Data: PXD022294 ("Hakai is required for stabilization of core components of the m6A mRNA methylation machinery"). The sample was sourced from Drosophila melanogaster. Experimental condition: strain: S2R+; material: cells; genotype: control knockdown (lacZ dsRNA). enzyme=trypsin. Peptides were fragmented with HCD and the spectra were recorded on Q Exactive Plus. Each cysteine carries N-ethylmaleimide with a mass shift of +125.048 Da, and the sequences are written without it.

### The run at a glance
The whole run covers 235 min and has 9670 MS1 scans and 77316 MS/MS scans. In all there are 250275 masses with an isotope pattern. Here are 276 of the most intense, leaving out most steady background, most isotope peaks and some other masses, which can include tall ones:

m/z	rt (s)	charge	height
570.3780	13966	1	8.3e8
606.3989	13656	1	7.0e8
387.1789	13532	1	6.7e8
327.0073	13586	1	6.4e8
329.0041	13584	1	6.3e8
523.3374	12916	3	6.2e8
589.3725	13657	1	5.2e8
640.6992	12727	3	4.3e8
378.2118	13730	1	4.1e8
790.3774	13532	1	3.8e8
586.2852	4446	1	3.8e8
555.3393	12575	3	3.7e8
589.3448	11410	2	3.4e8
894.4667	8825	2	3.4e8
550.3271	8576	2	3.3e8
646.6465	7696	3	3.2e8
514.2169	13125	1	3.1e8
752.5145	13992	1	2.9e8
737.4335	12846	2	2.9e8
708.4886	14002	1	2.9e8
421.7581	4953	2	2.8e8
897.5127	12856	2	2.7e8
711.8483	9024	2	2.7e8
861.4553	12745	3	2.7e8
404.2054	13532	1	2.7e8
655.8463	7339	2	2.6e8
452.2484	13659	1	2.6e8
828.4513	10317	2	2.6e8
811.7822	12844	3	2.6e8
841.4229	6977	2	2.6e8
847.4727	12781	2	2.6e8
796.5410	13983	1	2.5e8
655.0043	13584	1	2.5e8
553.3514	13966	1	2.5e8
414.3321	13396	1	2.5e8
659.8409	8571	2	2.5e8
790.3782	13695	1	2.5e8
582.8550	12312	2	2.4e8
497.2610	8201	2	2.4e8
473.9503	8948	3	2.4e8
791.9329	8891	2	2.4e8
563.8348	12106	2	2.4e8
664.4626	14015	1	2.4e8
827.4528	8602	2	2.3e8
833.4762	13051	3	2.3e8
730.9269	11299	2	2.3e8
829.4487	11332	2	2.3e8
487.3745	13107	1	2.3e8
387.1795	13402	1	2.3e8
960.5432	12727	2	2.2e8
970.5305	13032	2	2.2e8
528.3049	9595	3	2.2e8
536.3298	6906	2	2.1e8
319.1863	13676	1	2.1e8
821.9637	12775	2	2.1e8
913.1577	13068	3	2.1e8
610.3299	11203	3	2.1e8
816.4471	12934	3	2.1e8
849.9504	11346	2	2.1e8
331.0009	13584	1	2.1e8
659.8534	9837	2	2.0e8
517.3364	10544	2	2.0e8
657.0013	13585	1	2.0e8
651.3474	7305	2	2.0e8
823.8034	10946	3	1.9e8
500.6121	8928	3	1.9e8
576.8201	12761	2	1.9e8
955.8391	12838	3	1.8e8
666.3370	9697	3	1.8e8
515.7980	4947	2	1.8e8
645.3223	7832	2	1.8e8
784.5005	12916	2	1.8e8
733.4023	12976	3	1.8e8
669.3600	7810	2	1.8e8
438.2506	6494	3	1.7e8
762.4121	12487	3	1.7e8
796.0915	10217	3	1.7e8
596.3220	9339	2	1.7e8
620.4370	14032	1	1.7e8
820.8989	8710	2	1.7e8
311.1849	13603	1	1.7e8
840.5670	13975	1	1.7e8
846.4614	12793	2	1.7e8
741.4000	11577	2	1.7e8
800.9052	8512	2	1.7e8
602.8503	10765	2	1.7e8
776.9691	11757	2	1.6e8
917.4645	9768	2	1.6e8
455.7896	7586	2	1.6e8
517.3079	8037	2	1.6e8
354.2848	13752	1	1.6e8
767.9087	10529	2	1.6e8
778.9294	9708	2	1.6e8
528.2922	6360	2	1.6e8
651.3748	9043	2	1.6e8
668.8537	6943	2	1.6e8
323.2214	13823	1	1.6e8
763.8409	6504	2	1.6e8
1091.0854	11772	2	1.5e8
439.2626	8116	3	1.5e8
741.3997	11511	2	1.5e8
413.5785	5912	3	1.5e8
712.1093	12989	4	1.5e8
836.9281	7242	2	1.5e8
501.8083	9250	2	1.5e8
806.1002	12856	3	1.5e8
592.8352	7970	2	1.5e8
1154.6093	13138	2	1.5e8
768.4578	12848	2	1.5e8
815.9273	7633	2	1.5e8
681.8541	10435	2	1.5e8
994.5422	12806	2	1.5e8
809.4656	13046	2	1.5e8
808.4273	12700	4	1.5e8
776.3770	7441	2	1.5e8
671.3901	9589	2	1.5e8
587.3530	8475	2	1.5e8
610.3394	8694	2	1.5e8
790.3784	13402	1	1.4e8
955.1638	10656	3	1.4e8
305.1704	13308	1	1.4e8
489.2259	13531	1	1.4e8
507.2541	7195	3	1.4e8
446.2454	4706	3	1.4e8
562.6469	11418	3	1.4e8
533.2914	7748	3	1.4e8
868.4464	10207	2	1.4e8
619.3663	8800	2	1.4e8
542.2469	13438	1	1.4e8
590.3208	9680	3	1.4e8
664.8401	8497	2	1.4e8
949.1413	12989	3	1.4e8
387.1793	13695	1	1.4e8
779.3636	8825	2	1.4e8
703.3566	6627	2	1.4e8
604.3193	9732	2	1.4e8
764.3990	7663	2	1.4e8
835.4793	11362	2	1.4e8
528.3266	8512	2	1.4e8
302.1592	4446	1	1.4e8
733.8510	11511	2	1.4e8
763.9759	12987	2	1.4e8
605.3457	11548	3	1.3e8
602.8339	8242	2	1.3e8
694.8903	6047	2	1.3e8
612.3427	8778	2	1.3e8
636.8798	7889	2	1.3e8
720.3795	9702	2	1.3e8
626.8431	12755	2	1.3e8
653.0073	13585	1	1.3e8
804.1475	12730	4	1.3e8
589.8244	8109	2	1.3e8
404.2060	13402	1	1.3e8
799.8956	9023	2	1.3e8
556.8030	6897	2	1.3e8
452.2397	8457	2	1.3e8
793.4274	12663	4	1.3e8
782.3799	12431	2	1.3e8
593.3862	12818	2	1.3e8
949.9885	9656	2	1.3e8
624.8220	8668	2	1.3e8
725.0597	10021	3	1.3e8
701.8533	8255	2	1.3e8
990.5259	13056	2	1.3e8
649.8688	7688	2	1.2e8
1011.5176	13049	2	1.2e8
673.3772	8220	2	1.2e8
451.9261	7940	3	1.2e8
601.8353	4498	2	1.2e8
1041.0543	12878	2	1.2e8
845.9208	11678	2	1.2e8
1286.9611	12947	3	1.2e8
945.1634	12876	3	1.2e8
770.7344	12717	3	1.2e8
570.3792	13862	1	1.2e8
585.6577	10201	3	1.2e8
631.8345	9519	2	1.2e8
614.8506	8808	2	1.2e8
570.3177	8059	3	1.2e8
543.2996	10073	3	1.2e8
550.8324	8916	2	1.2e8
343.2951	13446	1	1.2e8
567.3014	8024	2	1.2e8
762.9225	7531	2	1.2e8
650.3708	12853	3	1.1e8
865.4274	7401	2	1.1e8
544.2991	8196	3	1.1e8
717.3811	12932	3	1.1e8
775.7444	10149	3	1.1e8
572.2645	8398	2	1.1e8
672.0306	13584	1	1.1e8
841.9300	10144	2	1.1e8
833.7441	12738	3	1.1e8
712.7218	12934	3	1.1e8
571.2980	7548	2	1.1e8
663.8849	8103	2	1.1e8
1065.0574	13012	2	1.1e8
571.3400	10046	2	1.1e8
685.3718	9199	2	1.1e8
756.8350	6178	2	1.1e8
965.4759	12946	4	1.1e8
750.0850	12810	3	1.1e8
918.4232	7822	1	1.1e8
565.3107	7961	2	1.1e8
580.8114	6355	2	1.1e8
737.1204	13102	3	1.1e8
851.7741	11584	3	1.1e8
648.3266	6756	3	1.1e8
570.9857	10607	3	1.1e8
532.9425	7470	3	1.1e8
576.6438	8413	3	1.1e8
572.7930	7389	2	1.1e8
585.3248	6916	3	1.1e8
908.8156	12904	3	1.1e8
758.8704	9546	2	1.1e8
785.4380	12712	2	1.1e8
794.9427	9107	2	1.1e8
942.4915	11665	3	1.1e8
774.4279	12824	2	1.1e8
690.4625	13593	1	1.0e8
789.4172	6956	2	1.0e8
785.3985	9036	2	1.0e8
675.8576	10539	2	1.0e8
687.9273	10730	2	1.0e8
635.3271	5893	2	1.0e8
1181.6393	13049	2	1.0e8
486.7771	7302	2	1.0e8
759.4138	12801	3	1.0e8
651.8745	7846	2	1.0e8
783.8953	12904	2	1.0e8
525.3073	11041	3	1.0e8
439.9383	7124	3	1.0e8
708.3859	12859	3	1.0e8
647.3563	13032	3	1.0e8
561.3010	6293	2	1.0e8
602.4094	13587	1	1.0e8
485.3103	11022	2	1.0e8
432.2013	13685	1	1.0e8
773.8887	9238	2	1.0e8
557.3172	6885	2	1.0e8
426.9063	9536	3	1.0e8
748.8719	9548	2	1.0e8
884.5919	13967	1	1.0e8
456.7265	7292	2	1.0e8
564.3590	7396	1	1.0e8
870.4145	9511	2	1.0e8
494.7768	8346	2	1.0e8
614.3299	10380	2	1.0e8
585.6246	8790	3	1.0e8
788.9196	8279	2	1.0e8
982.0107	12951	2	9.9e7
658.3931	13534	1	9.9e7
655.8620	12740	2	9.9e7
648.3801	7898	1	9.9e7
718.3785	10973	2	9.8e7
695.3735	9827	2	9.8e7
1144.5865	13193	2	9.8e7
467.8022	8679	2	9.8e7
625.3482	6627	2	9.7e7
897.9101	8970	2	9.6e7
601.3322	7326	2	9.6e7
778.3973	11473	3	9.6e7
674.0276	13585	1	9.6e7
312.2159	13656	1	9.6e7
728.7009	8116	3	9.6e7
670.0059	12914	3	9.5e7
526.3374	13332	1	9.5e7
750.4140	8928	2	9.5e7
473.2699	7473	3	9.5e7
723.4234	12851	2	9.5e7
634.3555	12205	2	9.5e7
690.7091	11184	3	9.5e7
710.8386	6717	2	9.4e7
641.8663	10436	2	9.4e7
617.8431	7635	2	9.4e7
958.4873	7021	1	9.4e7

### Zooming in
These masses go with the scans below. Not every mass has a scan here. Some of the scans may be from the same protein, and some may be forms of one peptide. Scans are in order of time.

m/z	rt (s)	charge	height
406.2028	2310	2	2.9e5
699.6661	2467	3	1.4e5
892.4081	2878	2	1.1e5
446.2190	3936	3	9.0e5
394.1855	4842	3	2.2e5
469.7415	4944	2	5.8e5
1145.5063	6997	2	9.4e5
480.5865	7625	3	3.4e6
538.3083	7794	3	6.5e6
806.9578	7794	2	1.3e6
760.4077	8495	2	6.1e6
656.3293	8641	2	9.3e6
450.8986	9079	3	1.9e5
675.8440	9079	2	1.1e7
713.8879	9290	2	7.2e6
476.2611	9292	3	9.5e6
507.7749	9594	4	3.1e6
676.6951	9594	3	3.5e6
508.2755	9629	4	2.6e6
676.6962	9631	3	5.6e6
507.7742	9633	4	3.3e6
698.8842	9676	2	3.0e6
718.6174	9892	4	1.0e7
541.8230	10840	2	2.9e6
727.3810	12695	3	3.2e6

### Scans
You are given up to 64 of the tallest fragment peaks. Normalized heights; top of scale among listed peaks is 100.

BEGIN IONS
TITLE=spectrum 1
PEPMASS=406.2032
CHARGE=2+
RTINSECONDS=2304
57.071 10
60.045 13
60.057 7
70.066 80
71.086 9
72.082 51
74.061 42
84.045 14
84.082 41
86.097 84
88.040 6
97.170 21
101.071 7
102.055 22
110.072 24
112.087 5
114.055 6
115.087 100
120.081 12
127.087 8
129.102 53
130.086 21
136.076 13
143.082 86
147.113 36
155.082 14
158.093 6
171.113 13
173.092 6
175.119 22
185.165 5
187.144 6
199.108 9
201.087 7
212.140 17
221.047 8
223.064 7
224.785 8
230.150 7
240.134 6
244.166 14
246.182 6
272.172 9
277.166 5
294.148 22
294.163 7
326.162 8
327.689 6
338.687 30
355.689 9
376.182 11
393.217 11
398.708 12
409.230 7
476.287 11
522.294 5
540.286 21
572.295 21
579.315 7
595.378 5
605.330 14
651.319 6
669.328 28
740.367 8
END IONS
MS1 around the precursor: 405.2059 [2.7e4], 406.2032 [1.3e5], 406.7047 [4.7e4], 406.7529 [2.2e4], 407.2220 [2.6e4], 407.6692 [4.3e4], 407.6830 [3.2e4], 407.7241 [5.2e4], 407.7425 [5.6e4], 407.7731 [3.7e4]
Plausible peptides:
  AAEFVM[Oxidation]K - firm, 99%
From: Trafficking protein particle complex subunit 11 (gry, Q8IRE3)
Interpreted peaks: 115.087 = a2, 143.082 = b2, 129.102 = y1-H2O, 72.082 = Imm-V, 84.082 = Imm-K-NH3, 147.113 = y1, 669.328 = y5, 294.148 = y2, 102.055 = Imm-E, 540.286 = y4, 130.086 = y1-NH3, 84.045 = Imm-E-H2O, 605.330 = y5-CH4SO, 120.081 = Imm-F, 393.217 = y3, 476.287 = y4-CH4SO, 740.367 = y6, 326.162 = y5-H2O^2, 230.150 = y2-CH4SO, 651.319 = y5-H2O

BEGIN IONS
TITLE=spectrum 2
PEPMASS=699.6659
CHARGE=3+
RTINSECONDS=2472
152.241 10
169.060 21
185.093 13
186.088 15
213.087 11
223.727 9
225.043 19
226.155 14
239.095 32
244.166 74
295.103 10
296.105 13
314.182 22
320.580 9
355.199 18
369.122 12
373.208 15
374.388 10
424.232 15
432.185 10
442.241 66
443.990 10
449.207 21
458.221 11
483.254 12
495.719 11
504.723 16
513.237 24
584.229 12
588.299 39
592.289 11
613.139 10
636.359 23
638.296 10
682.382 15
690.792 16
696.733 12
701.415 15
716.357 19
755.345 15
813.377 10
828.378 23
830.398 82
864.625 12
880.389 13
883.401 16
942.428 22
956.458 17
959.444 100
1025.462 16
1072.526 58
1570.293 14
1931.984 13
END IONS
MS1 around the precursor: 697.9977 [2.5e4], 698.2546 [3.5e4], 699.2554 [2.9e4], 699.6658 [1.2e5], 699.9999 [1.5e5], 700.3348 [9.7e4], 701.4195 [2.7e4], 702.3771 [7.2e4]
Plausible peptides:
  GQKQPDNEQLENQSQEPK - firm, 99%
From: a variant or close relative of Trafficking protein particle complex subunit 11 (gry, Q8IRE3)
Interpreted peaks: 959.444 = y8, 830.398 = y7, 244.166 = y2, 442.241 = b4, 1072.526 = y9, 588.299 = y5, 513.237 = b9^2, 828.378 = y14^2, 314.182 = b3, 449.207 = b8^2, 169.060 = b2-NH3, 716.357 = y6, 355.199 = y3-H2O, 956.458 = y16^2, 504.723 = b9-NH3^2, 883.401 = y15-H2O^2, 1025.462 = b9, 373.208 = y3, 755.345 = b13^2, 186.088 = b2, 424.232 = b4-H2O, 226.155 = y2-H2O, 880.389 = b8-NH3, 185.093 = internal PD-CO, 584.229 = internal PDNEQ, 483.254 = y4-H2O, 592.289 = y10-NH3^2, 213.087 = internal PD, 813.377 = y7-NH3

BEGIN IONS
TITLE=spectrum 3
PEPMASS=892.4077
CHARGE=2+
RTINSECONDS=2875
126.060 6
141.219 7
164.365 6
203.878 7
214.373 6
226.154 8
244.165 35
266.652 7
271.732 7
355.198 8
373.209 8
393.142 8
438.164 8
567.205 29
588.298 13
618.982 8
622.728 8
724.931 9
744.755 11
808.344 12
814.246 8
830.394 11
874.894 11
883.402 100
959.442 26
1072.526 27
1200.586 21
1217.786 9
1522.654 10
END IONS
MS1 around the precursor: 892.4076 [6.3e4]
Against scan 2, the neutral mass is about 313.18 Da lighter. Recurring here: scan 2's y2, y3, y5, y7, y8 and y9.
Plausible peptides:
  QPDNEQLENQSQEPK - firm, 99%
From: a variant or close relative of Trafficking protein particle complex subunit 11 (gry, Q8IRE3)
Interpreted peaks: 883.402 = precursor-H2O^2, 244.165 = y2, 567.205 = b5-NH3, 1072.526 = y9, 959.442 = y8, 1200.586 = y10, 588.298 = y5, 808.344 = b7-NH3, 830.394 = y7, 438.164 = b4-NH3, 355.198 = y3-H2O, 373.209 = y3, 226.154 = y2-H2O

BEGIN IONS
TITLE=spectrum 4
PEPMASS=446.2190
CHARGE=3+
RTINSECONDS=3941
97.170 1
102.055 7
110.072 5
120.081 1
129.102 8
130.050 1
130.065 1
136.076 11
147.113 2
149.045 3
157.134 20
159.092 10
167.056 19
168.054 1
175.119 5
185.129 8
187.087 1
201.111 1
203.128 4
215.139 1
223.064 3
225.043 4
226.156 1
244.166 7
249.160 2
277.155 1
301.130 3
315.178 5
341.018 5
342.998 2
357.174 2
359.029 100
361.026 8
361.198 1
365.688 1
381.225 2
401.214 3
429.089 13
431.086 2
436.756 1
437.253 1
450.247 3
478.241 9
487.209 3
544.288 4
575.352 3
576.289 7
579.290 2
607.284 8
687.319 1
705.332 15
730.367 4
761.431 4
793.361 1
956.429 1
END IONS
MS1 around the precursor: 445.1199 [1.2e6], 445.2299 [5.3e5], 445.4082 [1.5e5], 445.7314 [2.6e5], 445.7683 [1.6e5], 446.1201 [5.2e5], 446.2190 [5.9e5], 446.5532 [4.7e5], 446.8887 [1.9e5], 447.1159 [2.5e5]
Plausible peptides:
  RASYEWYHPK - firm, 99%
From: Trafficking protein particle complex subunit 11 (gry, Q8IRE3)
Interpreted peaks: 136.076 = Imm-Y, 159.092 = Imm-W, 478.241 = b4, 607.284 = b5, 129.102 = y1-H2O, 244.166 = y2, 102.055 = Imm-E, 110.072 = Imm-H, 315.178 = b3, 730.367 = y5, 544.288 = y4, 450.247 = a4, 487.209 = internal WYH, 381.225 = y3, 147.113 = y1, 357.174 = y5-NH3^2, 579.290 = a5, 956.429 = b7, 226.156 = y2-H2O, 365.688 = y5^2, 793.361 = b6

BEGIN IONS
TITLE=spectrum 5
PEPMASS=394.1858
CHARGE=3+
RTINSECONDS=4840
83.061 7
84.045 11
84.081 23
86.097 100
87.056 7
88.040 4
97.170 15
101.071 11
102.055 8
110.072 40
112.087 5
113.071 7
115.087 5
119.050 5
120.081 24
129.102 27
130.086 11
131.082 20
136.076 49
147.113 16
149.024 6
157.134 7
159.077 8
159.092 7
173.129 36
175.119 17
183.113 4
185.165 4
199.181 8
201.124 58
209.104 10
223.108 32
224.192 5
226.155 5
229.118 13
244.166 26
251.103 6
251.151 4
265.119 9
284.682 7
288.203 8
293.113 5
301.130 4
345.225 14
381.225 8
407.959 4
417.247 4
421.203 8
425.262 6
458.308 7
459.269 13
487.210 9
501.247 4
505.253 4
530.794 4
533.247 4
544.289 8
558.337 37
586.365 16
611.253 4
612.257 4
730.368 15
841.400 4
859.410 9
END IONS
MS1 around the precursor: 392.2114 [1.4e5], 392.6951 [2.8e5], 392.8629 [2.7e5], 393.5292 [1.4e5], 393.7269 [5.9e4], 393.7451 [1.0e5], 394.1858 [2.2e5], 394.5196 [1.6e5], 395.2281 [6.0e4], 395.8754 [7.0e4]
Against scan 4, the neutral mass is about 156.10 Da lighter. The peaks in common include that scan's y1, y2, y3, y4 and y5. Moved by the same mass: that scan's b3 to 159.077 (b2 here).
Plausible peptides:
  ASYEWYHPK - firm, 99%
From: Trafficking protein particle complex subunit 11 (gry, Q8IRE3)
Interpreted peaks: 136.076 = Imm-Y, 110.072 = Imm-H, 129.102 = y1-H2O, 244.166 = y2, 84.081 = Imm-K-NH3, 131.082 = a2, 147.113 = y1, 730.368 = y5, 84.045 = Imm-E-H2O, 130.086 = y1-NH3, 859.410 = y6, 487.210 = internal WYH, 159.077 = b2, 102.055 = Imm-E, 544.289 = y4, 421.203 = y6-H2O^2, 381.225 = y3, 159.092 = Imm-W, 226.155 = y2-H2O, 841.400 = y6-H2O

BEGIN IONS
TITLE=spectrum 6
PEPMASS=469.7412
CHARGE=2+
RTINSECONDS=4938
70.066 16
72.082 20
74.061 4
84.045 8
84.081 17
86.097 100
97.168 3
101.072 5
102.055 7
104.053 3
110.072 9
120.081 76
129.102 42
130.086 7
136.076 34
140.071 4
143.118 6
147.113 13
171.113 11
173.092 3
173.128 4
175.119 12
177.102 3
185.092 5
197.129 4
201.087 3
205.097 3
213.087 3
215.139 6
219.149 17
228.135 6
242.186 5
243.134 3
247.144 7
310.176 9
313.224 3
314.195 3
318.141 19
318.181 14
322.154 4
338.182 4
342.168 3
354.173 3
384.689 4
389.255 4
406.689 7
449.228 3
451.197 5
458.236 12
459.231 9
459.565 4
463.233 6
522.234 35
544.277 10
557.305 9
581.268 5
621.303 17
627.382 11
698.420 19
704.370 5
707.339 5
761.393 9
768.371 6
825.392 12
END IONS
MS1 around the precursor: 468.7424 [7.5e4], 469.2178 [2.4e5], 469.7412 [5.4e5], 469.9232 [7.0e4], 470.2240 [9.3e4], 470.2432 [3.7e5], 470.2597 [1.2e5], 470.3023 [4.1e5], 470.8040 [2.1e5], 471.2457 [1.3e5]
Plausible peptides:
  LGFVAEM[Oxidation]R - firm, 99%
From: Trafficking protein particle complex subunit 11 (gry, Q8IRE3)
Interpreted peaks: 86.097 = Imm-L/I, 120.081 = Imm-F, 522.234 = y4, 72.082 = Imm-V, 219.149 = internal FV-CO, 621.303 = y5, 318.181 = b3, 825.392 = y7, 458.236 = y4-CH4SO, 175.119 = y1, 171.113 = b2, 557.305 = y5-CH4SO, 761.393 = y7-CH4SO, 84.045 = Imm-E-H2O, 102.055 = Imm-E, 247.144 = internal FV, 143.118 = a2, 768.371 = y6, 451.197 = y3, 704.370 = y6-CH4SO, 322.154 = y2, 384.689 = y6^2, 173.092 = internal AE-CO, 205.097 = internal GF, 104.053 = Imm-M, 201.087 = internal AE, 177.102 = internal GF-CO

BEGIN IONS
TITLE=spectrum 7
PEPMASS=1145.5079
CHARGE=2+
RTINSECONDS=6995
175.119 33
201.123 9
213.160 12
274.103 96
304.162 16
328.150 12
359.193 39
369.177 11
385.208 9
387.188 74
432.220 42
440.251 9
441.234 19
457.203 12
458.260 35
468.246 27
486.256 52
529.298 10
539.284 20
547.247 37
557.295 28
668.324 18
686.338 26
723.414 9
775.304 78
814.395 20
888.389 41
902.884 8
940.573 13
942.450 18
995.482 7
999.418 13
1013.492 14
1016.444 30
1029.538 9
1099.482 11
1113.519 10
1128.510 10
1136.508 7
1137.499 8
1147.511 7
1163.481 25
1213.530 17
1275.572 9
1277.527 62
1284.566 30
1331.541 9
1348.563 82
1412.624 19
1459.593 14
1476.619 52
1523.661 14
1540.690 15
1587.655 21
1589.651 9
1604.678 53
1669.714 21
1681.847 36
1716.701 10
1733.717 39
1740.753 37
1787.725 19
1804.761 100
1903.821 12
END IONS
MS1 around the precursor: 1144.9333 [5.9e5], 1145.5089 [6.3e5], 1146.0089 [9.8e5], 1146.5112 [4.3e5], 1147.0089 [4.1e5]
Plausible peptides:
  TGDLVAEQQANM[Oxidation]QLCDQER - firm, 99%
From: Trafficking protein particle complex subunit 11 (gry, Q8IRE3)
Interpreted peaks: 1804.761 = y14, 274.103 = b3, 1348.563 = y10, 775.304 = y5, 387.188 = b4, 1277.527 = y9, 1604.678 = y12, 1476.619 = y11, 486.256 = b5, 432.220 = y3, 888.389 = y6, 359.193 = a4, 1733.717 = y13, 1740.753 = y14-CH4SO, 547.247 = y4, 458.260 = a5, 175.119 = y1, 1016.444 = y7, 1284.566 = y10-CH4SO, 557.295 = b6, 468.246 = b5-H2O, 686.338 = b7, 1163.481 = y8, 1587.655 = y12-NH3, 1669.714 = y13-CH4SO, 814.395 = b8, 539.284 = b6-H2O, 1787.725 = y14-NH3, 1412.624 = y11-CH4SO, 668.324 = b7-H2O, 942.450 = b9, 1213.530 = y9-CH4SO, 304.162 = y2, 1540.690 = y12-CH4SO, 1459.593 = y11-NH3, 1013.492 = b10, 999.418 = y7-NH3, 1903.821 = y15, 213.160 = internal LV, 457.203 = internal AEQQ, 369.177 = b4-H2O, 1099.482 = y8-CH4SO, 529.298 = a6, 1716.701 = y13-NH3, 1331.541 = y10-NH3, 385.208 = internal GDLV, 902.884 = y14^2, 1136.508 = precursor-H2O^2, 995.482 = b10-H2O

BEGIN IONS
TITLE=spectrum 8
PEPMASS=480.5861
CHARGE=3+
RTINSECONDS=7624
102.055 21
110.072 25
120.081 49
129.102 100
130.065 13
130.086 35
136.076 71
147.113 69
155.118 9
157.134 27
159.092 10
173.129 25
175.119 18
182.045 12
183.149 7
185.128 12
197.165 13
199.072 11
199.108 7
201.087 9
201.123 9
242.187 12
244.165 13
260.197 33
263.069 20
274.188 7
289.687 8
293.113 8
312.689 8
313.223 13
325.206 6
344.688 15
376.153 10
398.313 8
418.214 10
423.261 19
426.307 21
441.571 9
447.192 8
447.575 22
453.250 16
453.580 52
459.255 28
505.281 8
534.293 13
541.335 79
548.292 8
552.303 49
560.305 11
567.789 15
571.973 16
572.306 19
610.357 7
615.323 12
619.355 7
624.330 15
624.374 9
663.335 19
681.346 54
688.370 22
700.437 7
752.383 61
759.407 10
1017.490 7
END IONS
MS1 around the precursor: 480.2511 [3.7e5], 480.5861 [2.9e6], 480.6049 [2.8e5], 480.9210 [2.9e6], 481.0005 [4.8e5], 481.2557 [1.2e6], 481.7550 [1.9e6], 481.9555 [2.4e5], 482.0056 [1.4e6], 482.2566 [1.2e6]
Plausible peptides:
  KLAIDM[Oxidation]AEEYLK - firm, 99%
From: Trafficking protein particle complex subunit 11 (gry, Q8IRE3)
Interpreted peaks: 129.102 = y1-H2O, 541.335 = b5, 136.076 = Imm-Y, 147.113 = y1, 752.383 = y6, 681.346 = y5, 552.303 = y4, 130.086 = y1-NH3, 260.197 = y2, 459.255 = precursor-CH4SO^3, 157.134 = internal LA-CO, 688.370 = b6, 102.055 = Imm-E, 426.307 = b4, 263.069 = internal DM[Oxidation], 423.261 = y3, 663.335 = y5-H2O, 344.688 = b6^2, 313.223 = b3, 534.293 = y4-H2O, 185.128 = internal LA, 242.187 = b2, 759.407 = b7, 376.153 = internal IDM[Oxidation], 624.374 = b6-CH4SO, 201.087 = internal AE, 293.113 = internal EY, 398.313 = a4, 447.192 = internal AIDM[Oxidation], 1017.490 = b9

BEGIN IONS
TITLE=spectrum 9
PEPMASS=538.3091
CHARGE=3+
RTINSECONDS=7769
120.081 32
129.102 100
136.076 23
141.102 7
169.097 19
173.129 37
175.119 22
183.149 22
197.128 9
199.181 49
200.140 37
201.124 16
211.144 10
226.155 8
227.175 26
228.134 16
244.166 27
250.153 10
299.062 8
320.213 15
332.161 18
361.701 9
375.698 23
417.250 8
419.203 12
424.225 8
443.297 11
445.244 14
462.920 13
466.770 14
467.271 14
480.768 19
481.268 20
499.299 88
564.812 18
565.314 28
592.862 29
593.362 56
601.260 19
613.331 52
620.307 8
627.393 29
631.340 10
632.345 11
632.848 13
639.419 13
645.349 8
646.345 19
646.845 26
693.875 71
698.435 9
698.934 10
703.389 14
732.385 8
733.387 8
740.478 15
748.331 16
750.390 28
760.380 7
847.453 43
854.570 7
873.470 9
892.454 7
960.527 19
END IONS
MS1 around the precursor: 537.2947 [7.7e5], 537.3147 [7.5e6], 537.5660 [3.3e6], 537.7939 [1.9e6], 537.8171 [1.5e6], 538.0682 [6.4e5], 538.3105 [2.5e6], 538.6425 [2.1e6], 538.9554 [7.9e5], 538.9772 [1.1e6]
Plausible peptides:
  LLPPNYEFPVAKPK - good, 90%
From: Trafficking protein particle complex subunit 11 (gry, Q8IRE3)
Interpreted peaks: 129.102 = y1-H2O, 693.875 = y12^2, 199.181 = a2, 120.081 = Imm-F, 244.166 = y2, 227.175 = b2, 136.076 = Imm-Y, 601.260 = internal PPNYE, 748.331 = internal PPNYEF, 320.213 = y6^2, 462.920 = y12^3, 639.419 = y6, 443.297 = y4, 226.155 = y2-H2O, 645.349 = y11^2
Probably co-isolated: RLEVDHPLPAYLIKPVQR, 4+, precursor 536.81. Ions: 175.119 = y1, 499.299 = y4, 613.331 = b5, 627.393 = y5, 740.478 = y6, 750.390 = b6, 960.527 = b8

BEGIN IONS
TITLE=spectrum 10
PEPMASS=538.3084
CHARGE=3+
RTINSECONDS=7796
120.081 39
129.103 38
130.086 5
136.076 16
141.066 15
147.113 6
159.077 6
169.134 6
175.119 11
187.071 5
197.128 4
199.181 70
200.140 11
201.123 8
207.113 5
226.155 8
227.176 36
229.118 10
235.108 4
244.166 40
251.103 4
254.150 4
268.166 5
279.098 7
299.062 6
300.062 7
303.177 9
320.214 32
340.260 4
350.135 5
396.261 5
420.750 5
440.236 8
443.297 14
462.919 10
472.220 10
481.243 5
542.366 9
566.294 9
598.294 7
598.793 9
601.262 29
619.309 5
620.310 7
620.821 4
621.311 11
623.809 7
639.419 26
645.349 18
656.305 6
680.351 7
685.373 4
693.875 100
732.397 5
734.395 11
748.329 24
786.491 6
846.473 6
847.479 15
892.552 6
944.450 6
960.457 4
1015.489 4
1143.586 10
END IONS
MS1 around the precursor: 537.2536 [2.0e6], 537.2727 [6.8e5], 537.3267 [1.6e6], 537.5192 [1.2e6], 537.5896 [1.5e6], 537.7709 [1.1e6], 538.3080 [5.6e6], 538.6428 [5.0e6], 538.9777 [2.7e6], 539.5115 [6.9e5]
Same precursor as scan 9 and at about the same time. Recurring here: scan 9's b2, y2, y4, y6, y6^2, y11^2, y12^2 and y12^3.
Plausible peptides:
  LLPPNYEFPVAKPK - firm, 99%
From: Trafficking protein particle complex subunit 11 (gry, Q8IRE3)
Interpreted peaks: 693.875 = y12^2, 199.181 = a2, 244.166 = y2, 120.081 = Imm-F, 129.103 = y1-H2O, 227.176 = b2, 320.214 = y6^2, 601.262 = internal PPNYE, 639.419 = y6, 748.329 = internal PPNYEF, 645.349 = y11^2, 136.076 = Imm-Y, 443.297 = y4, 200.140 = internal AK, 462.919 = y12^3, 472.220 = internal PPNY, 542.366 = y5, 226.155 = y2-H2O, 169.134 = internal PV-CO, 786.491 = y7, 147.113 = y1, 268.166 = internal PVA, 396.261 = internal PVAK, 130.086 = y1-NH3, 685.373 = b12^2, 197.128 = internal PV

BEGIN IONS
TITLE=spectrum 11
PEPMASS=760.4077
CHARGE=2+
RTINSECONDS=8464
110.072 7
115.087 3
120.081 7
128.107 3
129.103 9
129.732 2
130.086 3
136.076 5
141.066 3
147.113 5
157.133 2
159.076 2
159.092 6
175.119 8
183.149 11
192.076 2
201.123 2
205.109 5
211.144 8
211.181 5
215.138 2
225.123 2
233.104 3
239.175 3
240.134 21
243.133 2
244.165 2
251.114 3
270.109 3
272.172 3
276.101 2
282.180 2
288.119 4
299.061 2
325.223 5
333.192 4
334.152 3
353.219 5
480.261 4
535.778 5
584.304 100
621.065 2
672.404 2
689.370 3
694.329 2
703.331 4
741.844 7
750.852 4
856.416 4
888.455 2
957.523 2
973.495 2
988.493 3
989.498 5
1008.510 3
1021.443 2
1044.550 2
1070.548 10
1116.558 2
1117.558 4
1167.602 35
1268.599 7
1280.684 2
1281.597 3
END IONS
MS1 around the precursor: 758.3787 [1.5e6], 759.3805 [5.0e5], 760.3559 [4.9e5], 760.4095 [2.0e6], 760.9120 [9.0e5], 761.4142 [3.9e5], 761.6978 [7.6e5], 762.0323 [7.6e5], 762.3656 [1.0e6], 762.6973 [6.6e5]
Plausible peptides:
  AAPLPPGEDLLAAER - firm, 99%
From: Trafficking protein particle complex subunit 11 (gry, Q8IRE3)
Interpreted peaks: 584.304 = y11^2, 1167.602 = y11, 240.134 = b3, 183.149 = internal PL-CO, 1070.548 = y10, 211.144 = internal PL, 175.119 = y1, 325.223 = a4, 535.778 = y10^2, 353.219 = b4, 689.370 = y13^2, 115.087 = a2, 973.495 = y9, 672.404 = y6, 1280.684 = y12, 282.180 = internal APL

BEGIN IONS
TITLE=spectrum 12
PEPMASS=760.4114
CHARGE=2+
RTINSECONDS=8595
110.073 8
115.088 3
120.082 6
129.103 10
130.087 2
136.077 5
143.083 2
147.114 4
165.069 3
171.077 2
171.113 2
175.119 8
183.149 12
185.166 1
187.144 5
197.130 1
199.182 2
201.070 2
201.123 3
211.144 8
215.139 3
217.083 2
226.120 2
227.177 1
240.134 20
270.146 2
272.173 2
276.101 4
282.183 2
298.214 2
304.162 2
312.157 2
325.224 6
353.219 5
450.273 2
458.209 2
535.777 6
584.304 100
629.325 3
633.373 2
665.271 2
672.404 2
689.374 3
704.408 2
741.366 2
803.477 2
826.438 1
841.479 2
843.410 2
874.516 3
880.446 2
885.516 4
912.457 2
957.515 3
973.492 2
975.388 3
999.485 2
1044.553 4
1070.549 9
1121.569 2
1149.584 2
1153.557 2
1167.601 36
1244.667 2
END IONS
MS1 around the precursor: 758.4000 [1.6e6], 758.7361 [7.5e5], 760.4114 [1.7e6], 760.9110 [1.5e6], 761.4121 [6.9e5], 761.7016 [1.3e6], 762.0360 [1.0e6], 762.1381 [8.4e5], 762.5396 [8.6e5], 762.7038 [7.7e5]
Same precursor as scan 11, but 2 min later. The peaks in common include that scan's y1, y6, y9, y10, y10^2, y11, y11^2 and y13^2.
Plausible peptides:
  AAPLPPGEDLLAAER - firm, 99%
From: Trafficking protein particle complex subunit 11 (gry, Q8IRE3)
Interpreted peaks: 584.304 = y11^2, 1167.601 = y11, 240.134 = b3, 183.149 = internal PL-CO, 1070.549 = y10, 211.144 = internal PL, 175.119 = y1, 535.777 = y10^2, 325.224 = a4, 353.219 = b4, 115.088 = a2, 689.374 = y13^2, 304.162 = y2, 672.404 = y6, 973.492 = y9, 143.083 = b2, 199.182 = internal LL-CO, 1149.584 = y11-H2O, 298.214 = internal LLA, 282.183 = internal APL, 450.273 = b5, 227.177 = internal LL

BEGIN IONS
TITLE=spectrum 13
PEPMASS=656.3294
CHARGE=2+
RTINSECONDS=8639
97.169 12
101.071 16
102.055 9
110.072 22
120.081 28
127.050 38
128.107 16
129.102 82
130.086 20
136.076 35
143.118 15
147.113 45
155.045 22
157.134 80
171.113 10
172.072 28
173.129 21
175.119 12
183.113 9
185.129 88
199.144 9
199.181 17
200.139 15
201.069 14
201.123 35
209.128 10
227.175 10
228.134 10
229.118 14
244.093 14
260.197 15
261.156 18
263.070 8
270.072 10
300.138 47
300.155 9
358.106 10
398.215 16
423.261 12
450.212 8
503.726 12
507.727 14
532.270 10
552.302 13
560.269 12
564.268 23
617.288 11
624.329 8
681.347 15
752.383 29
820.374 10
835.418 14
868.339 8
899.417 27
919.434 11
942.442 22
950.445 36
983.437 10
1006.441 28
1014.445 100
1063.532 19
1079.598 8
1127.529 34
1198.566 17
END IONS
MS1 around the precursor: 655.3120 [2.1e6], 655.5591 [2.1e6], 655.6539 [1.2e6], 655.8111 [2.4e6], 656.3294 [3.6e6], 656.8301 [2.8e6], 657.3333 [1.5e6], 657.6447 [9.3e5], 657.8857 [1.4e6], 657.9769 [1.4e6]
Compared with scan 8, the neutral mass is about 128.09 Da lighter. Recurring here: that scan's y1, y2, y3, y4, y5 and y6. Moved by the same mass: that scan's b3 to 185.129 (b2 here).
Plausible peptides:
  LAIDM[Oxidation]AEEYLK - firm, 99%
From: Trafficking protein particle complex subunit 11 (gry, Q8IRE3)
Interpreted peaks: 1014.445 = y8, 185.129 = b2, 129.102 = y1-H2O, 157.134 = a2, 147.113 = y1, 950.445 = y8-CH4SO, 201.123 = internal ID-CO, 136.076 = Imm-Y, 1127.529 = y9, 752.383 = y6, 899.417 = y7, 564.268 = y9^2, 130.086 = y1-NH3, 1063.532 = y9-CH4SO, 1198.566 = y10, 260.197 = y2, 681.347 = y5, 229.118 = internal ID, 507.727 = y8^2, 835.418 = y7-CH4SO, 552.302 = y4, 423.261 = y3, 532.270 = y9-CH4SO^2, 102.055 = Imm-E, 300.155 = internal AID, 450.212 = y7^2, 263.070 = internal DM[Oxidation], 624.329 = precursor-CH4SO^2

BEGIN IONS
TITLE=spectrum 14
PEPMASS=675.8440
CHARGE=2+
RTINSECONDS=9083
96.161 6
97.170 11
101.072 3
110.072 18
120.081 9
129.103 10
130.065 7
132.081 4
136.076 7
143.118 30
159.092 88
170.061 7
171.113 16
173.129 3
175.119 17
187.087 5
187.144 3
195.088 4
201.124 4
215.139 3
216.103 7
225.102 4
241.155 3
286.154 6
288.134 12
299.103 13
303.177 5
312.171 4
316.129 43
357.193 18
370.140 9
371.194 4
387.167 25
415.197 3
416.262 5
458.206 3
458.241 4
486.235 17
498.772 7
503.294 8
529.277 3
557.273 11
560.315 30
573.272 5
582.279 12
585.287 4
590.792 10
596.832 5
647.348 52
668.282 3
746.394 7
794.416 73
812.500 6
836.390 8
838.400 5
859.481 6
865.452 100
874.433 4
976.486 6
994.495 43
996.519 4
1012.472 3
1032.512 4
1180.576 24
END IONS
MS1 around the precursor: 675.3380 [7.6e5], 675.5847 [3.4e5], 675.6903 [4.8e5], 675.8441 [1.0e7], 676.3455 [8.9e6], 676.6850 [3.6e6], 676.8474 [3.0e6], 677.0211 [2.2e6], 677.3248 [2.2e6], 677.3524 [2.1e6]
Plausible peptides:
  AVWEAFSGSLQR - firm, 99%
From: Trafficking protein particle complex subunit 11 (gry, Q8IRE3)
Interpreted peaks: 865.452 = y8, 159.092 = Imm-W, 794.416 = y7, 647.348 = y6, 994.495 = y9, 316.129 = internal WE, 560.315 = y5, 143.118 = a2, 387.167 = internal WEA, 1180.576 = y10, 357.193 = b3, 486.235 = b4, 175.119 = y1, 171.113 = b2, 288.134 = internal WE-CO, 582.279 = y10-NH3^2, 557.273 = b5, 590.792 = y10^2, 120.081 = Imm-F, 503.294 = y4, 976.486 = y9-H2O, 286.154 = y2-NH3, 303.177 = y2, 416.262 = y3, 201.124 = internal SL, 458.241 = a4, 529.277 = a5, 415.197 = internal VWE, 101.072 = Imm-Q, 173.129 = internal SL-CO

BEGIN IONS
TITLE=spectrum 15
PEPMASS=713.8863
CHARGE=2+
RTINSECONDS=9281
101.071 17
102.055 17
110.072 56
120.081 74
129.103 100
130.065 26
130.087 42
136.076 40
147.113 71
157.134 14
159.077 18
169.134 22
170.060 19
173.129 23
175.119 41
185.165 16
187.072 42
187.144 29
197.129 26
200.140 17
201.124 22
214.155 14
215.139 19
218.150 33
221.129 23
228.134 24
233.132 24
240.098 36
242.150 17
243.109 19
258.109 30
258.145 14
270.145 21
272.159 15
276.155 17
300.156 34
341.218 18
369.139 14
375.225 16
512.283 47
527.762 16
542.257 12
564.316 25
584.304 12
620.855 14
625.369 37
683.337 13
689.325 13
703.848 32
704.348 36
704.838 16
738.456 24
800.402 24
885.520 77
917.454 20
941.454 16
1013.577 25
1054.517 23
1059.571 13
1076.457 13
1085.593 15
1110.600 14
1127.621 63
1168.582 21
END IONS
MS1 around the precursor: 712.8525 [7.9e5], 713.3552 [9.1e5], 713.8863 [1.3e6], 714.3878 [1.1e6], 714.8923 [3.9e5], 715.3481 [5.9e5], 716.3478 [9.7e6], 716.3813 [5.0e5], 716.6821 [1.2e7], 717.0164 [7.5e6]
Plausible peptides:
  DAINQFIIHVEK - firm, 99%
From: Trafficking protein particle complex subunit 11 (gry, Q8IRE3)
Interpreted peaks: 129.103 = y1-H2O, 885.520 = y7, 120.081 = Imm-F, 147.113 = y1, 1127.621 = y9, 110.072 = Imm-H, 512.283 = y4, 187.072 = b2, 130.087 = y1-NH3, 625.369 = y5, 300.156 = b3, 564.316 = y9^2, 1013.577 = y8, 738.456 = y6, 228.134 = internal IN, 243.109 = internal NQ, 159.077 = a2, 101.071 = Imm-Q, 276.155 = y2, 200.140 = internal IN-CO, 102.055 = Imm-E, 375.225 = y3, 272.159 = a3, 258.145 = y2-H2O, 1110.600 = y9-NH3, 620.855 = y10^2, 689.325 = b6, 542.257 = b5

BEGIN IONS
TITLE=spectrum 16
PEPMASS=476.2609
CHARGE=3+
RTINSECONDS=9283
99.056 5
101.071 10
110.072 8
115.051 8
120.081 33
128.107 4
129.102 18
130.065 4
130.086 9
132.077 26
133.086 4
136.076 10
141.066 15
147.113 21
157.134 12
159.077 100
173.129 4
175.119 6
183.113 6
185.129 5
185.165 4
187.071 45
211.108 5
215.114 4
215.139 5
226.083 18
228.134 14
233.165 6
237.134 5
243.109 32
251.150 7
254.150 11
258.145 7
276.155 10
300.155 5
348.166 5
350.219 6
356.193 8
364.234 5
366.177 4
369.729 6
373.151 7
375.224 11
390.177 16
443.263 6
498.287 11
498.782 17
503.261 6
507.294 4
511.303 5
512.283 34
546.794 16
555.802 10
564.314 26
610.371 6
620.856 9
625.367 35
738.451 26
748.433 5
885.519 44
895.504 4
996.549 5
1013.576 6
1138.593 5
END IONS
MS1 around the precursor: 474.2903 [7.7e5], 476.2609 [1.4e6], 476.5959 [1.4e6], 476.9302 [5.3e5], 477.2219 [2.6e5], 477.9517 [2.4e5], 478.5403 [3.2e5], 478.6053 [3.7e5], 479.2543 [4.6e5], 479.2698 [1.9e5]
The same neutral mass as scan 15, in a different charge state and at about the same time. The peaks in common include that scan's y3, y4, y5, y6, y7, y8, y9^2 and y10^2.
Plausible peptides:
  DAINQFIIHVEK - firm, 99%
From: Trafficking protein particle complex subunit 11 (gry, Q8IRE3)
Interpreted peaks: 159.077 = a2, 187.071 = b2, 885.519 = y7, 625.367 = y5, 512.283 = y4, 120.081 = Imm-F, 243.109 = internal NQ, 738.451 = y6, 564.314 = y9^2, 147.113 = y1, 129.102 = y1-H2O, 498.782 = y8-NH3^2, 390.177 = internal NQF, 228.134 = internal IN, 157.134 = internal AI-CO, 498.287 = y8-H2O^2, 375.224 = y3, 555.802 = y9-NH3^2, 276.155 = y2, 101.071 = Imm-Q, 620.856 = y10^2, 130.086 = y1-NH3, 356.193 = internal INQ, 110.072 = Imm-H, 258.145 = y2-H2O, 251.150 = internal IH, 1013.576 = y8, 350.219 = internal IHV, 503.261 = internal INQF, 443.263 = y7^2, 369.729 = y6^2, 185.129 = internal AI, 237.134 = internal HV, 300.155 = b3, 364.234 = internal IIH, 996.549 = y8-NH3, 511.303 = internal FIIH, 348.166 = internal HVE-H2O, 366.177 = internal HVE, 507.294 = y8^2, 215.114 = internal NQ-CO

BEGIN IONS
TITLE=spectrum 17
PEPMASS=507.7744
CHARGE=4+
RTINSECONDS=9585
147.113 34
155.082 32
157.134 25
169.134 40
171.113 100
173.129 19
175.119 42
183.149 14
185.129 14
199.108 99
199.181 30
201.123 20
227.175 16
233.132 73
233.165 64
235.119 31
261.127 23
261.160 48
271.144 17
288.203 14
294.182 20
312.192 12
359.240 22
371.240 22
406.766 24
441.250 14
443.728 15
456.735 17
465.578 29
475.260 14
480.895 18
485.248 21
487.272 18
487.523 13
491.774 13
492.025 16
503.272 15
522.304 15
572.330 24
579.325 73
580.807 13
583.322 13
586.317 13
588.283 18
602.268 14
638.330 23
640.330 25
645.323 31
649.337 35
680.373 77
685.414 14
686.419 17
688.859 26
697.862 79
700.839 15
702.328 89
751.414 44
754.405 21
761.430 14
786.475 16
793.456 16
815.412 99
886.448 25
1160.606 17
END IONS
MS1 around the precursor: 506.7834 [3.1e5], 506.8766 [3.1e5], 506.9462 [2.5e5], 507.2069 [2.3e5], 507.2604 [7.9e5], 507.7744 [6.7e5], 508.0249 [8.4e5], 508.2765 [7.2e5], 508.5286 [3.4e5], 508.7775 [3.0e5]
Plausible peptides:
  M[Oxidation]LFILPHTEHLTGYALR - firm, 99%
From: Trafficking protein particle complex subunit 11 (gry, Q8IRE3)
Interpreted peaks: 697.862 = y12^2, 680.373 = y6, 579.325 = y5, 233.132 = a2, 175.119 = y1, 649.337 = y11^2, 465.578 = y12^3, 688.859 = y12-H2O^2, 640.330 = y11-H2O^2, 261.127 = b2, 359.240 = y3, 754.405 = y13^2, 1160.606 = y10, 492.025 = precursor-CH4SO^4 iso1, 793.456 = y7, 522.304 = y4, 503.272 = y13^3, 602.268 = internal PHTEH, 288.203 = y2, 491.774 = precursor-CH4SO^4, 580.807 = y10^2

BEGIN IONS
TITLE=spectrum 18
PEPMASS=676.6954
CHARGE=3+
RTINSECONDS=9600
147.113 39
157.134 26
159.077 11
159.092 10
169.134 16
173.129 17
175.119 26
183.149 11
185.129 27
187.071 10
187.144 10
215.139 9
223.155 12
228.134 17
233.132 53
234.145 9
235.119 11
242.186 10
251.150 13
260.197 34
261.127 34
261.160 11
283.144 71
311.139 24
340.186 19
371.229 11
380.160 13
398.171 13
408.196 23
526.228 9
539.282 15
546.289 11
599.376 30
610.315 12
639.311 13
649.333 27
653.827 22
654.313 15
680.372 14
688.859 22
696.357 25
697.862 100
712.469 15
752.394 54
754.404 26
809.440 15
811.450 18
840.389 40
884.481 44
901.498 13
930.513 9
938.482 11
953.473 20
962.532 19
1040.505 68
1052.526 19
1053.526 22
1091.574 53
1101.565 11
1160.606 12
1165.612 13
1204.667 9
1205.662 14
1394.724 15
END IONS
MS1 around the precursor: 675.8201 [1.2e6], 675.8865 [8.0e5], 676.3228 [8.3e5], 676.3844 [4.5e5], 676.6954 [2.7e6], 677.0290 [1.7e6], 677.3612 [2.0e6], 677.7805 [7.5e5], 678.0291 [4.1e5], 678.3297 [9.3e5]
Same neutral mass as scan 17, at another charge and at about the same time. Shared peaks include that scan's b2, y1, y6, y10, y11^2, y12^2 and y13^2.
Plausible peptides:
  M[Oxidation]LFILPHTEHLTGYALR - firm, 99%
From: Trafficking protein particle complex subunit 11 (gry, Q8IRE3)
Interpreted peaks: 697.862 = y12^2, 233.132 = a2, 884.481 = y15^2, 261.127 = b2, 649.333 = y11^2, 754.404 = y13^2, 175.119 = y1, 408.196 = b3, 688.859 = y12-H2O^2, 1394.724 = y12, 680.372 = y6, 1160.606 = y10, 930.513 = y8

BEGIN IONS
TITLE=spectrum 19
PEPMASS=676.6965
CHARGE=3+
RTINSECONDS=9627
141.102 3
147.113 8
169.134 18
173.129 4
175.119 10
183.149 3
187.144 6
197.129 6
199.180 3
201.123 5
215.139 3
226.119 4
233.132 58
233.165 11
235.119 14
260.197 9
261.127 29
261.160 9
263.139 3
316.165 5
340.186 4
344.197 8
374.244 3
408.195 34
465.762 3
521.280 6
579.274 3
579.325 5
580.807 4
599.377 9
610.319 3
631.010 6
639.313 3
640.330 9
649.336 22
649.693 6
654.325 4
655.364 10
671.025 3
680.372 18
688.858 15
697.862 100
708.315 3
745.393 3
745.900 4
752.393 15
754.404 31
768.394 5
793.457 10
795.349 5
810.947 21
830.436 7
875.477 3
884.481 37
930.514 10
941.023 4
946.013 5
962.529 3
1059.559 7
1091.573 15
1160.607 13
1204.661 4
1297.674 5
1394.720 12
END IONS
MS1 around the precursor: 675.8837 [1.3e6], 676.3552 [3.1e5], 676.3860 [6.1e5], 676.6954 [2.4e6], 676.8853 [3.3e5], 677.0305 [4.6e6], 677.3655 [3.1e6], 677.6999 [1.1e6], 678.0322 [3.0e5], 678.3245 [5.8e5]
The same neutral mass as scan 17, in a different charge state. Recurring here: that scan's y5, y6, y7, y10, y10^2, y11^2, y12^2 and y13^2.
Plausible peptides:
  M[Oxidation]LFILPHTEHLTGYALR - firm, 99%
From: Trafficking protein particle complex subunit 11 (gry, Q8IRE3)
Interpreted peaks: 697.862 = y12^2, 233.132 = a2, 884.481 = y15^2, 408.195 = b3, 754.404 = y13^2, 261.127 = b2, 649.336 = y11^2, 810.947 = y14^2, 680.372 = y6, 688.858 = y12-H2O^2, 235.119 = internal PH, 1160.607 = y10, 1394.720 = y12, 233.165 = internal LF-CO, 930.514 = y8, 793.457 = y7, 655.364 = precursor-CH4SO^3, 175.119 = y1, 261.160 = internal LF, 640.330 = y11-H2O^2, 344.197 = b3-CH4SO, 1059.559 = y9, 521.280 = b4, 197.129 = b2-CH4SO, 187.144 = internal LT-CO, 579.325 = y5, 1297.674 = y11, 941.023 = y16^2, 580.807 = y10^2, 745.900 = y13-H2O^2 iso1, 875.477 = y15-H2O^2, 465.762 = y8^2, 374.244 = internal LFI, 671.025 = precursor-NH3^3, 215.139 = internal LT, 745.393 = y13-H2O^2

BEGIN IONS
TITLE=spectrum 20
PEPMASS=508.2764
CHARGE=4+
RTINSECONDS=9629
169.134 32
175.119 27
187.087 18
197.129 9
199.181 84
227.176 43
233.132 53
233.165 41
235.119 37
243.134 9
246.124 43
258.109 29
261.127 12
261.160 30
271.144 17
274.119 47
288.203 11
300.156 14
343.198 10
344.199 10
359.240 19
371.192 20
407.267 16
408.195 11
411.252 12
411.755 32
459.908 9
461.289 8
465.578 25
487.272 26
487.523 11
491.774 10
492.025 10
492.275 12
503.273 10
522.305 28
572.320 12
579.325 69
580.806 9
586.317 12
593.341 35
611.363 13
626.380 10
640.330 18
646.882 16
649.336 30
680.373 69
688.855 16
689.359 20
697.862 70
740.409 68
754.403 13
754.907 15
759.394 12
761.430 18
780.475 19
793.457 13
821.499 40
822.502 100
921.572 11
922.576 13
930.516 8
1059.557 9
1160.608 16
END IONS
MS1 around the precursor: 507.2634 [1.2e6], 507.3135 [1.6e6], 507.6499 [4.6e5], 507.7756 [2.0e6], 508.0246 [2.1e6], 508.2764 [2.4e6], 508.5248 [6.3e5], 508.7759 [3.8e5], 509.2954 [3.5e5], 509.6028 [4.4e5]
Plausible peptides:
  M[Oxidation]LFILPHTEHLTGYALR via the M+2 peak - firm, 99%
From: Trafficking protein particle complex subunit 11 (gry, Q8IRE3)
Interpreted peaks: 697.862 = y12^2, 680.373 = y6, 579.325 = y5, 233.132 = a2, 649.336 = y11^2, 522.305 = y4, 175.119 = y1, 465.578 = y12^3, 689.359 = y12-H2O^2 iso1, 359.240 = y3, 640.330 = y11-H2O^2, 688.855 = y12-H2O^2, 1160.608 = y10, 754.907 = y13^2 iso1, 754.403 = y13^2, 793.457 = y7, 492.275 = precursor-CH4SO^4 iso2, 261.127 = b2, 288.203 = y2, 408.195 = b3, 344.199 = b3-CH4SO, 492.025 = precursor-CH4SO^4 iso1, 503.273 = y13^3, 491.774 = precursor-CH4SO^4, 580.806 = y10^2, 197.129 = b2-CH4SO, 1059.557 = y9, 930.516 = y8, 461.289 = internal ILPH

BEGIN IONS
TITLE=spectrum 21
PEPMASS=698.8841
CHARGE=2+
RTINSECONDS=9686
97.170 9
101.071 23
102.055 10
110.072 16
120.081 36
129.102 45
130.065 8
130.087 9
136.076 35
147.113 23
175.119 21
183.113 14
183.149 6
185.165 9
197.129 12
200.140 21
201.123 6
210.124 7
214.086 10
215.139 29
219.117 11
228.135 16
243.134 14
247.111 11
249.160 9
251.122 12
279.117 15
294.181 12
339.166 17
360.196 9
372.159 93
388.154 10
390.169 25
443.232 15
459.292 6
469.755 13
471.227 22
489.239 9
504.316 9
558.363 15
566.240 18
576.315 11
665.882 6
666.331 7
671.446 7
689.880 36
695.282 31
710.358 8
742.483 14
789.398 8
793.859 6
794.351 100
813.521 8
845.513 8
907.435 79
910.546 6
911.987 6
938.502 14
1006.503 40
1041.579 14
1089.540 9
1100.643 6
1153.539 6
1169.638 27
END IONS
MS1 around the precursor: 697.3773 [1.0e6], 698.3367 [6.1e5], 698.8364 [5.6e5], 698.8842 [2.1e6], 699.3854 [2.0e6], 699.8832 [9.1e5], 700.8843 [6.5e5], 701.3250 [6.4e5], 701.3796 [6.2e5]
Plausible peptides:
  QVQCAAIVQALK - firm, 99%
From: Trafficking protein particle complex subunit 11 (gry, Q8IRE3)
Interpreted peaks: 129.102 = y1-H2O, 689.880 = precursor-H2O^2, 1169.638 = y10, 147.113 = y1, 101.071 = a1, 200.140 = a2, 566.240 = b4-H2O, 339.166 = b3-NH3, 228.135 = b2, 558.363 = y5, 1041.579 = y9, 742.483 = y7, 130.087 = y1-NH3, 813.521 = y8, 671.446 = y6, 210.124 = b2-H2O, 459.292 = y4
Probably co-isolated: ELM[Oxidation]VIVEYCR, 2+, precursor 698.33. Ions: 175.119 = y1, 243.134 = b2, 390.169 = b3, 489.239 = b4, 695.282 = y4, 794.351 = y5, 907.435 = y6, 1006.503 = y7, 1153.539 = y8

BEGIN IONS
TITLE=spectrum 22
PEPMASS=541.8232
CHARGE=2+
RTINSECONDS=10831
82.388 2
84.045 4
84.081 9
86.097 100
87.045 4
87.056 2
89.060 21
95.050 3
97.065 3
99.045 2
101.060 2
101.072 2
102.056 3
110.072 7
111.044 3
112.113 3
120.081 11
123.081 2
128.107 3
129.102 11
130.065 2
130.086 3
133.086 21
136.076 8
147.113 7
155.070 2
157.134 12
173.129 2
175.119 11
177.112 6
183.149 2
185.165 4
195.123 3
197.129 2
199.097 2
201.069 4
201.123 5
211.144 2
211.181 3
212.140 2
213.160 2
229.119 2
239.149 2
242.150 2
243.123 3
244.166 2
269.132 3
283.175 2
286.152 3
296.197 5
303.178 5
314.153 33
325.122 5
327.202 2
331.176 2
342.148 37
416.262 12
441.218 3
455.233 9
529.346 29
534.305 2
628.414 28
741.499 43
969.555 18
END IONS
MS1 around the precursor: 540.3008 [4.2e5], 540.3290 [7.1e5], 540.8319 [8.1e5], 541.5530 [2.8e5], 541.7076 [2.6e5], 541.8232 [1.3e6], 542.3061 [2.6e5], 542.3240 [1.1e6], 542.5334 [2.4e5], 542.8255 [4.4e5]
Plausible peptides:
  LCLVLLQR - firm, 98%
From: Trafficking protein particle complex subunit 11 (gry, Q8IRE3)
Interpreted peaks: 86.097 = Imm-L/I, 741.499 = y6, 342.148 = b2, 314.153 = a2, 529.346 = y4, 628.414 = y5, 969.555 = y7, 416.262 = y3, 175.119 = y1, 455.233 = b3, 303.178 = y2, 185.165 = internal LV-CO, 84.045 = Imm-Q-NH3, 441.218 = internal CLV, 286.152 = y2-NH3, 213.160 = internal LV, 101.072 = Imm-Q, 242.150 = internal LQ

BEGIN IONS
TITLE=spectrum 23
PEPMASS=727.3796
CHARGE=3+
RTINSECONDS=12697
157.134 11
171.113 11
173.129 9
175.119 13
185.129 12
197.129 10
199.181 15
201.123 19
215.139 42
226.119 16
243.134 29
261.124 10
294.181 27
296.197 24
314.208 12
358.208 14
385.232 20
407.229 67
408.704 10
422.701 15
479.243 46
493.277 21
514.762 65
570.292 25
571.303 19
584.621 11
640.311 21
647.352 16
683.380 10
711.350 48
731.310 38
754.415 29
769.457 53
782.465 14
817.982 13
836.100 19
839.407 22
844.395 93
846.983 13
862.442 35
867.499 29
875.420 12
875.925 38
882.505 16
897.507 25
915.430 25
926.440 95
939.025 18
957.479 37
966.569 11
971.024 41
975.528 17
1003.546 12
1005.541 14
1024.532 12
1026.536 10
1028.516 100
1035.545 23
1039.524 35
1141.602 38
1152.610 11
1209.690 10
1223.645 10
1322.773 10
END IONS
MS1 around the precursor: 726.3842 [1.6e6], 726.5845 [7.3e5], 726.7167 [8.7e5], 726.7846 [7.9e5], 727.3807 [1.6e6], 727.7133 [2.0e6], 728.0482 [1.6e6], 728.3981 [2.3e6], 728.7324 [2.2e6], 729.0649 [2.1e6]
Plausible peptides:
  SYNHSAAIIALLSQAM[Oxidation]AQFK - firm, 99%
From: Trafficking protein particle complex subunit 11 (gry, Q8IRE3)
Interpreted peaks: 1028.516 = b10, 926.440 = y8, 844.395 = b8, 514.762 = b10^2, 711.350 = y6, 479.243 = b9^2, 731.310 = b7, 1141.602 = b11, 957.479 = b9, 1039.524 = y9, 862.442 = y8-CH4SO, 294.181 = y2, 296.197 = internal LLS-H2O, 839.407 = y7, 493.277 = y4, 640.311 = y5, 201.123 = internal LS, 571.303 = b11^2, 975.528 = y9-CH4SO, 647.352 = y6-CH4SO, 422.701 = b8^2, 185.129 = internal AI, 314.208 = internal LLS, 157.134 = internal AI-CO, 1152.610 = y10, 1223.645 = y11, 173.129 = internal LS-CO

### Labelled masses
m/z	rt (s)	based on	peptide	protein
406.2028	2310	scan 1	AAEFVM[Oxidation]K	gry
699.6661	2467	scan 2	GQKQPDNEQLENQSQEPK	a variant or close relative of gry
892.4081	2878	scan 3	QPDNEQLENQSQEPK	a variant or close relative of gry
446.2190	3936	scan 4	RASYEWYHPK	gry
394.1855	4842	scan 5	ASYEWYHPK	gry
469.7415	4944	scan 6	LGFVAEM[Oxidation]R	gry
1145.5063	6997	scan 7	TGDLVAEQQANM[Oxidation]QLCDQER	gry
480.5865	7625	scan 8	KLAIDM[Oxidation]AEEYLK	gry
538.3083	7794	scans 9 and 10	LLPPNYEFPVAKPK	gry
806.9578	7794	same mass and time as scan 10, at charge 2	LLPPNYEFPVAKPK	gry
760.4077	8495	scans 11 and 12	AAPLPPGEDLLAAER	gry
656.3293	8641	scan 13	LAIDM[Oxidation]AEEYLK	gry
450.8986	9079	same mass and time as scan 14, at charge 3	AVWEAFSGSLQR	gry
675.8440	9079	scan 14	AVWEAFSGSLQR	gry
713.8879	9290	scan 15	DAINQFIIHVEK	gry
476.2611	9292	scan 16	DAINQFIIHVEK	gry
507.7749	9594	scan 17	M[Oxidation]LFILPHTEHLTGYALR	gry
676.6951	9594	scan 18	M[Oxidation]LFILPHTEHLTGYALR	gry
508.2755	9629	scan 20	M[Oxidation]LFILPHTEHLTGYALR via the M+2 peak	gry
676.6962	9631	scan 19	M[Oxidation]LFILPHTEHLTGYALR	gry
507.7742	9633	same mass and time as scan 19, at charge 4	M[Oxidation]LFILPHTEHLTGYALR	gry
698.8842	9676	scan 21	QVQCAAIVQALK	gry
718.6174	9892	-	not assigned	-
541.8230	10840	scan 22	LCLVLLQR	gry
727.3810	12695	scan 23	SYNHSAAIIALLSQAM[Oxidation]AQFK	gry

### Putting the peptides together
- Scans 1, 2, 3, 4, 5, 6, 7, 8, 9, 10, 11, 12, 13, 14, 15, 16, 17, 18, 19, 20, 21, 22 and 23: 17 peptides of Trafficking protein particle complex subunit 11 (gry, Q8IRE3) or of its close relatives.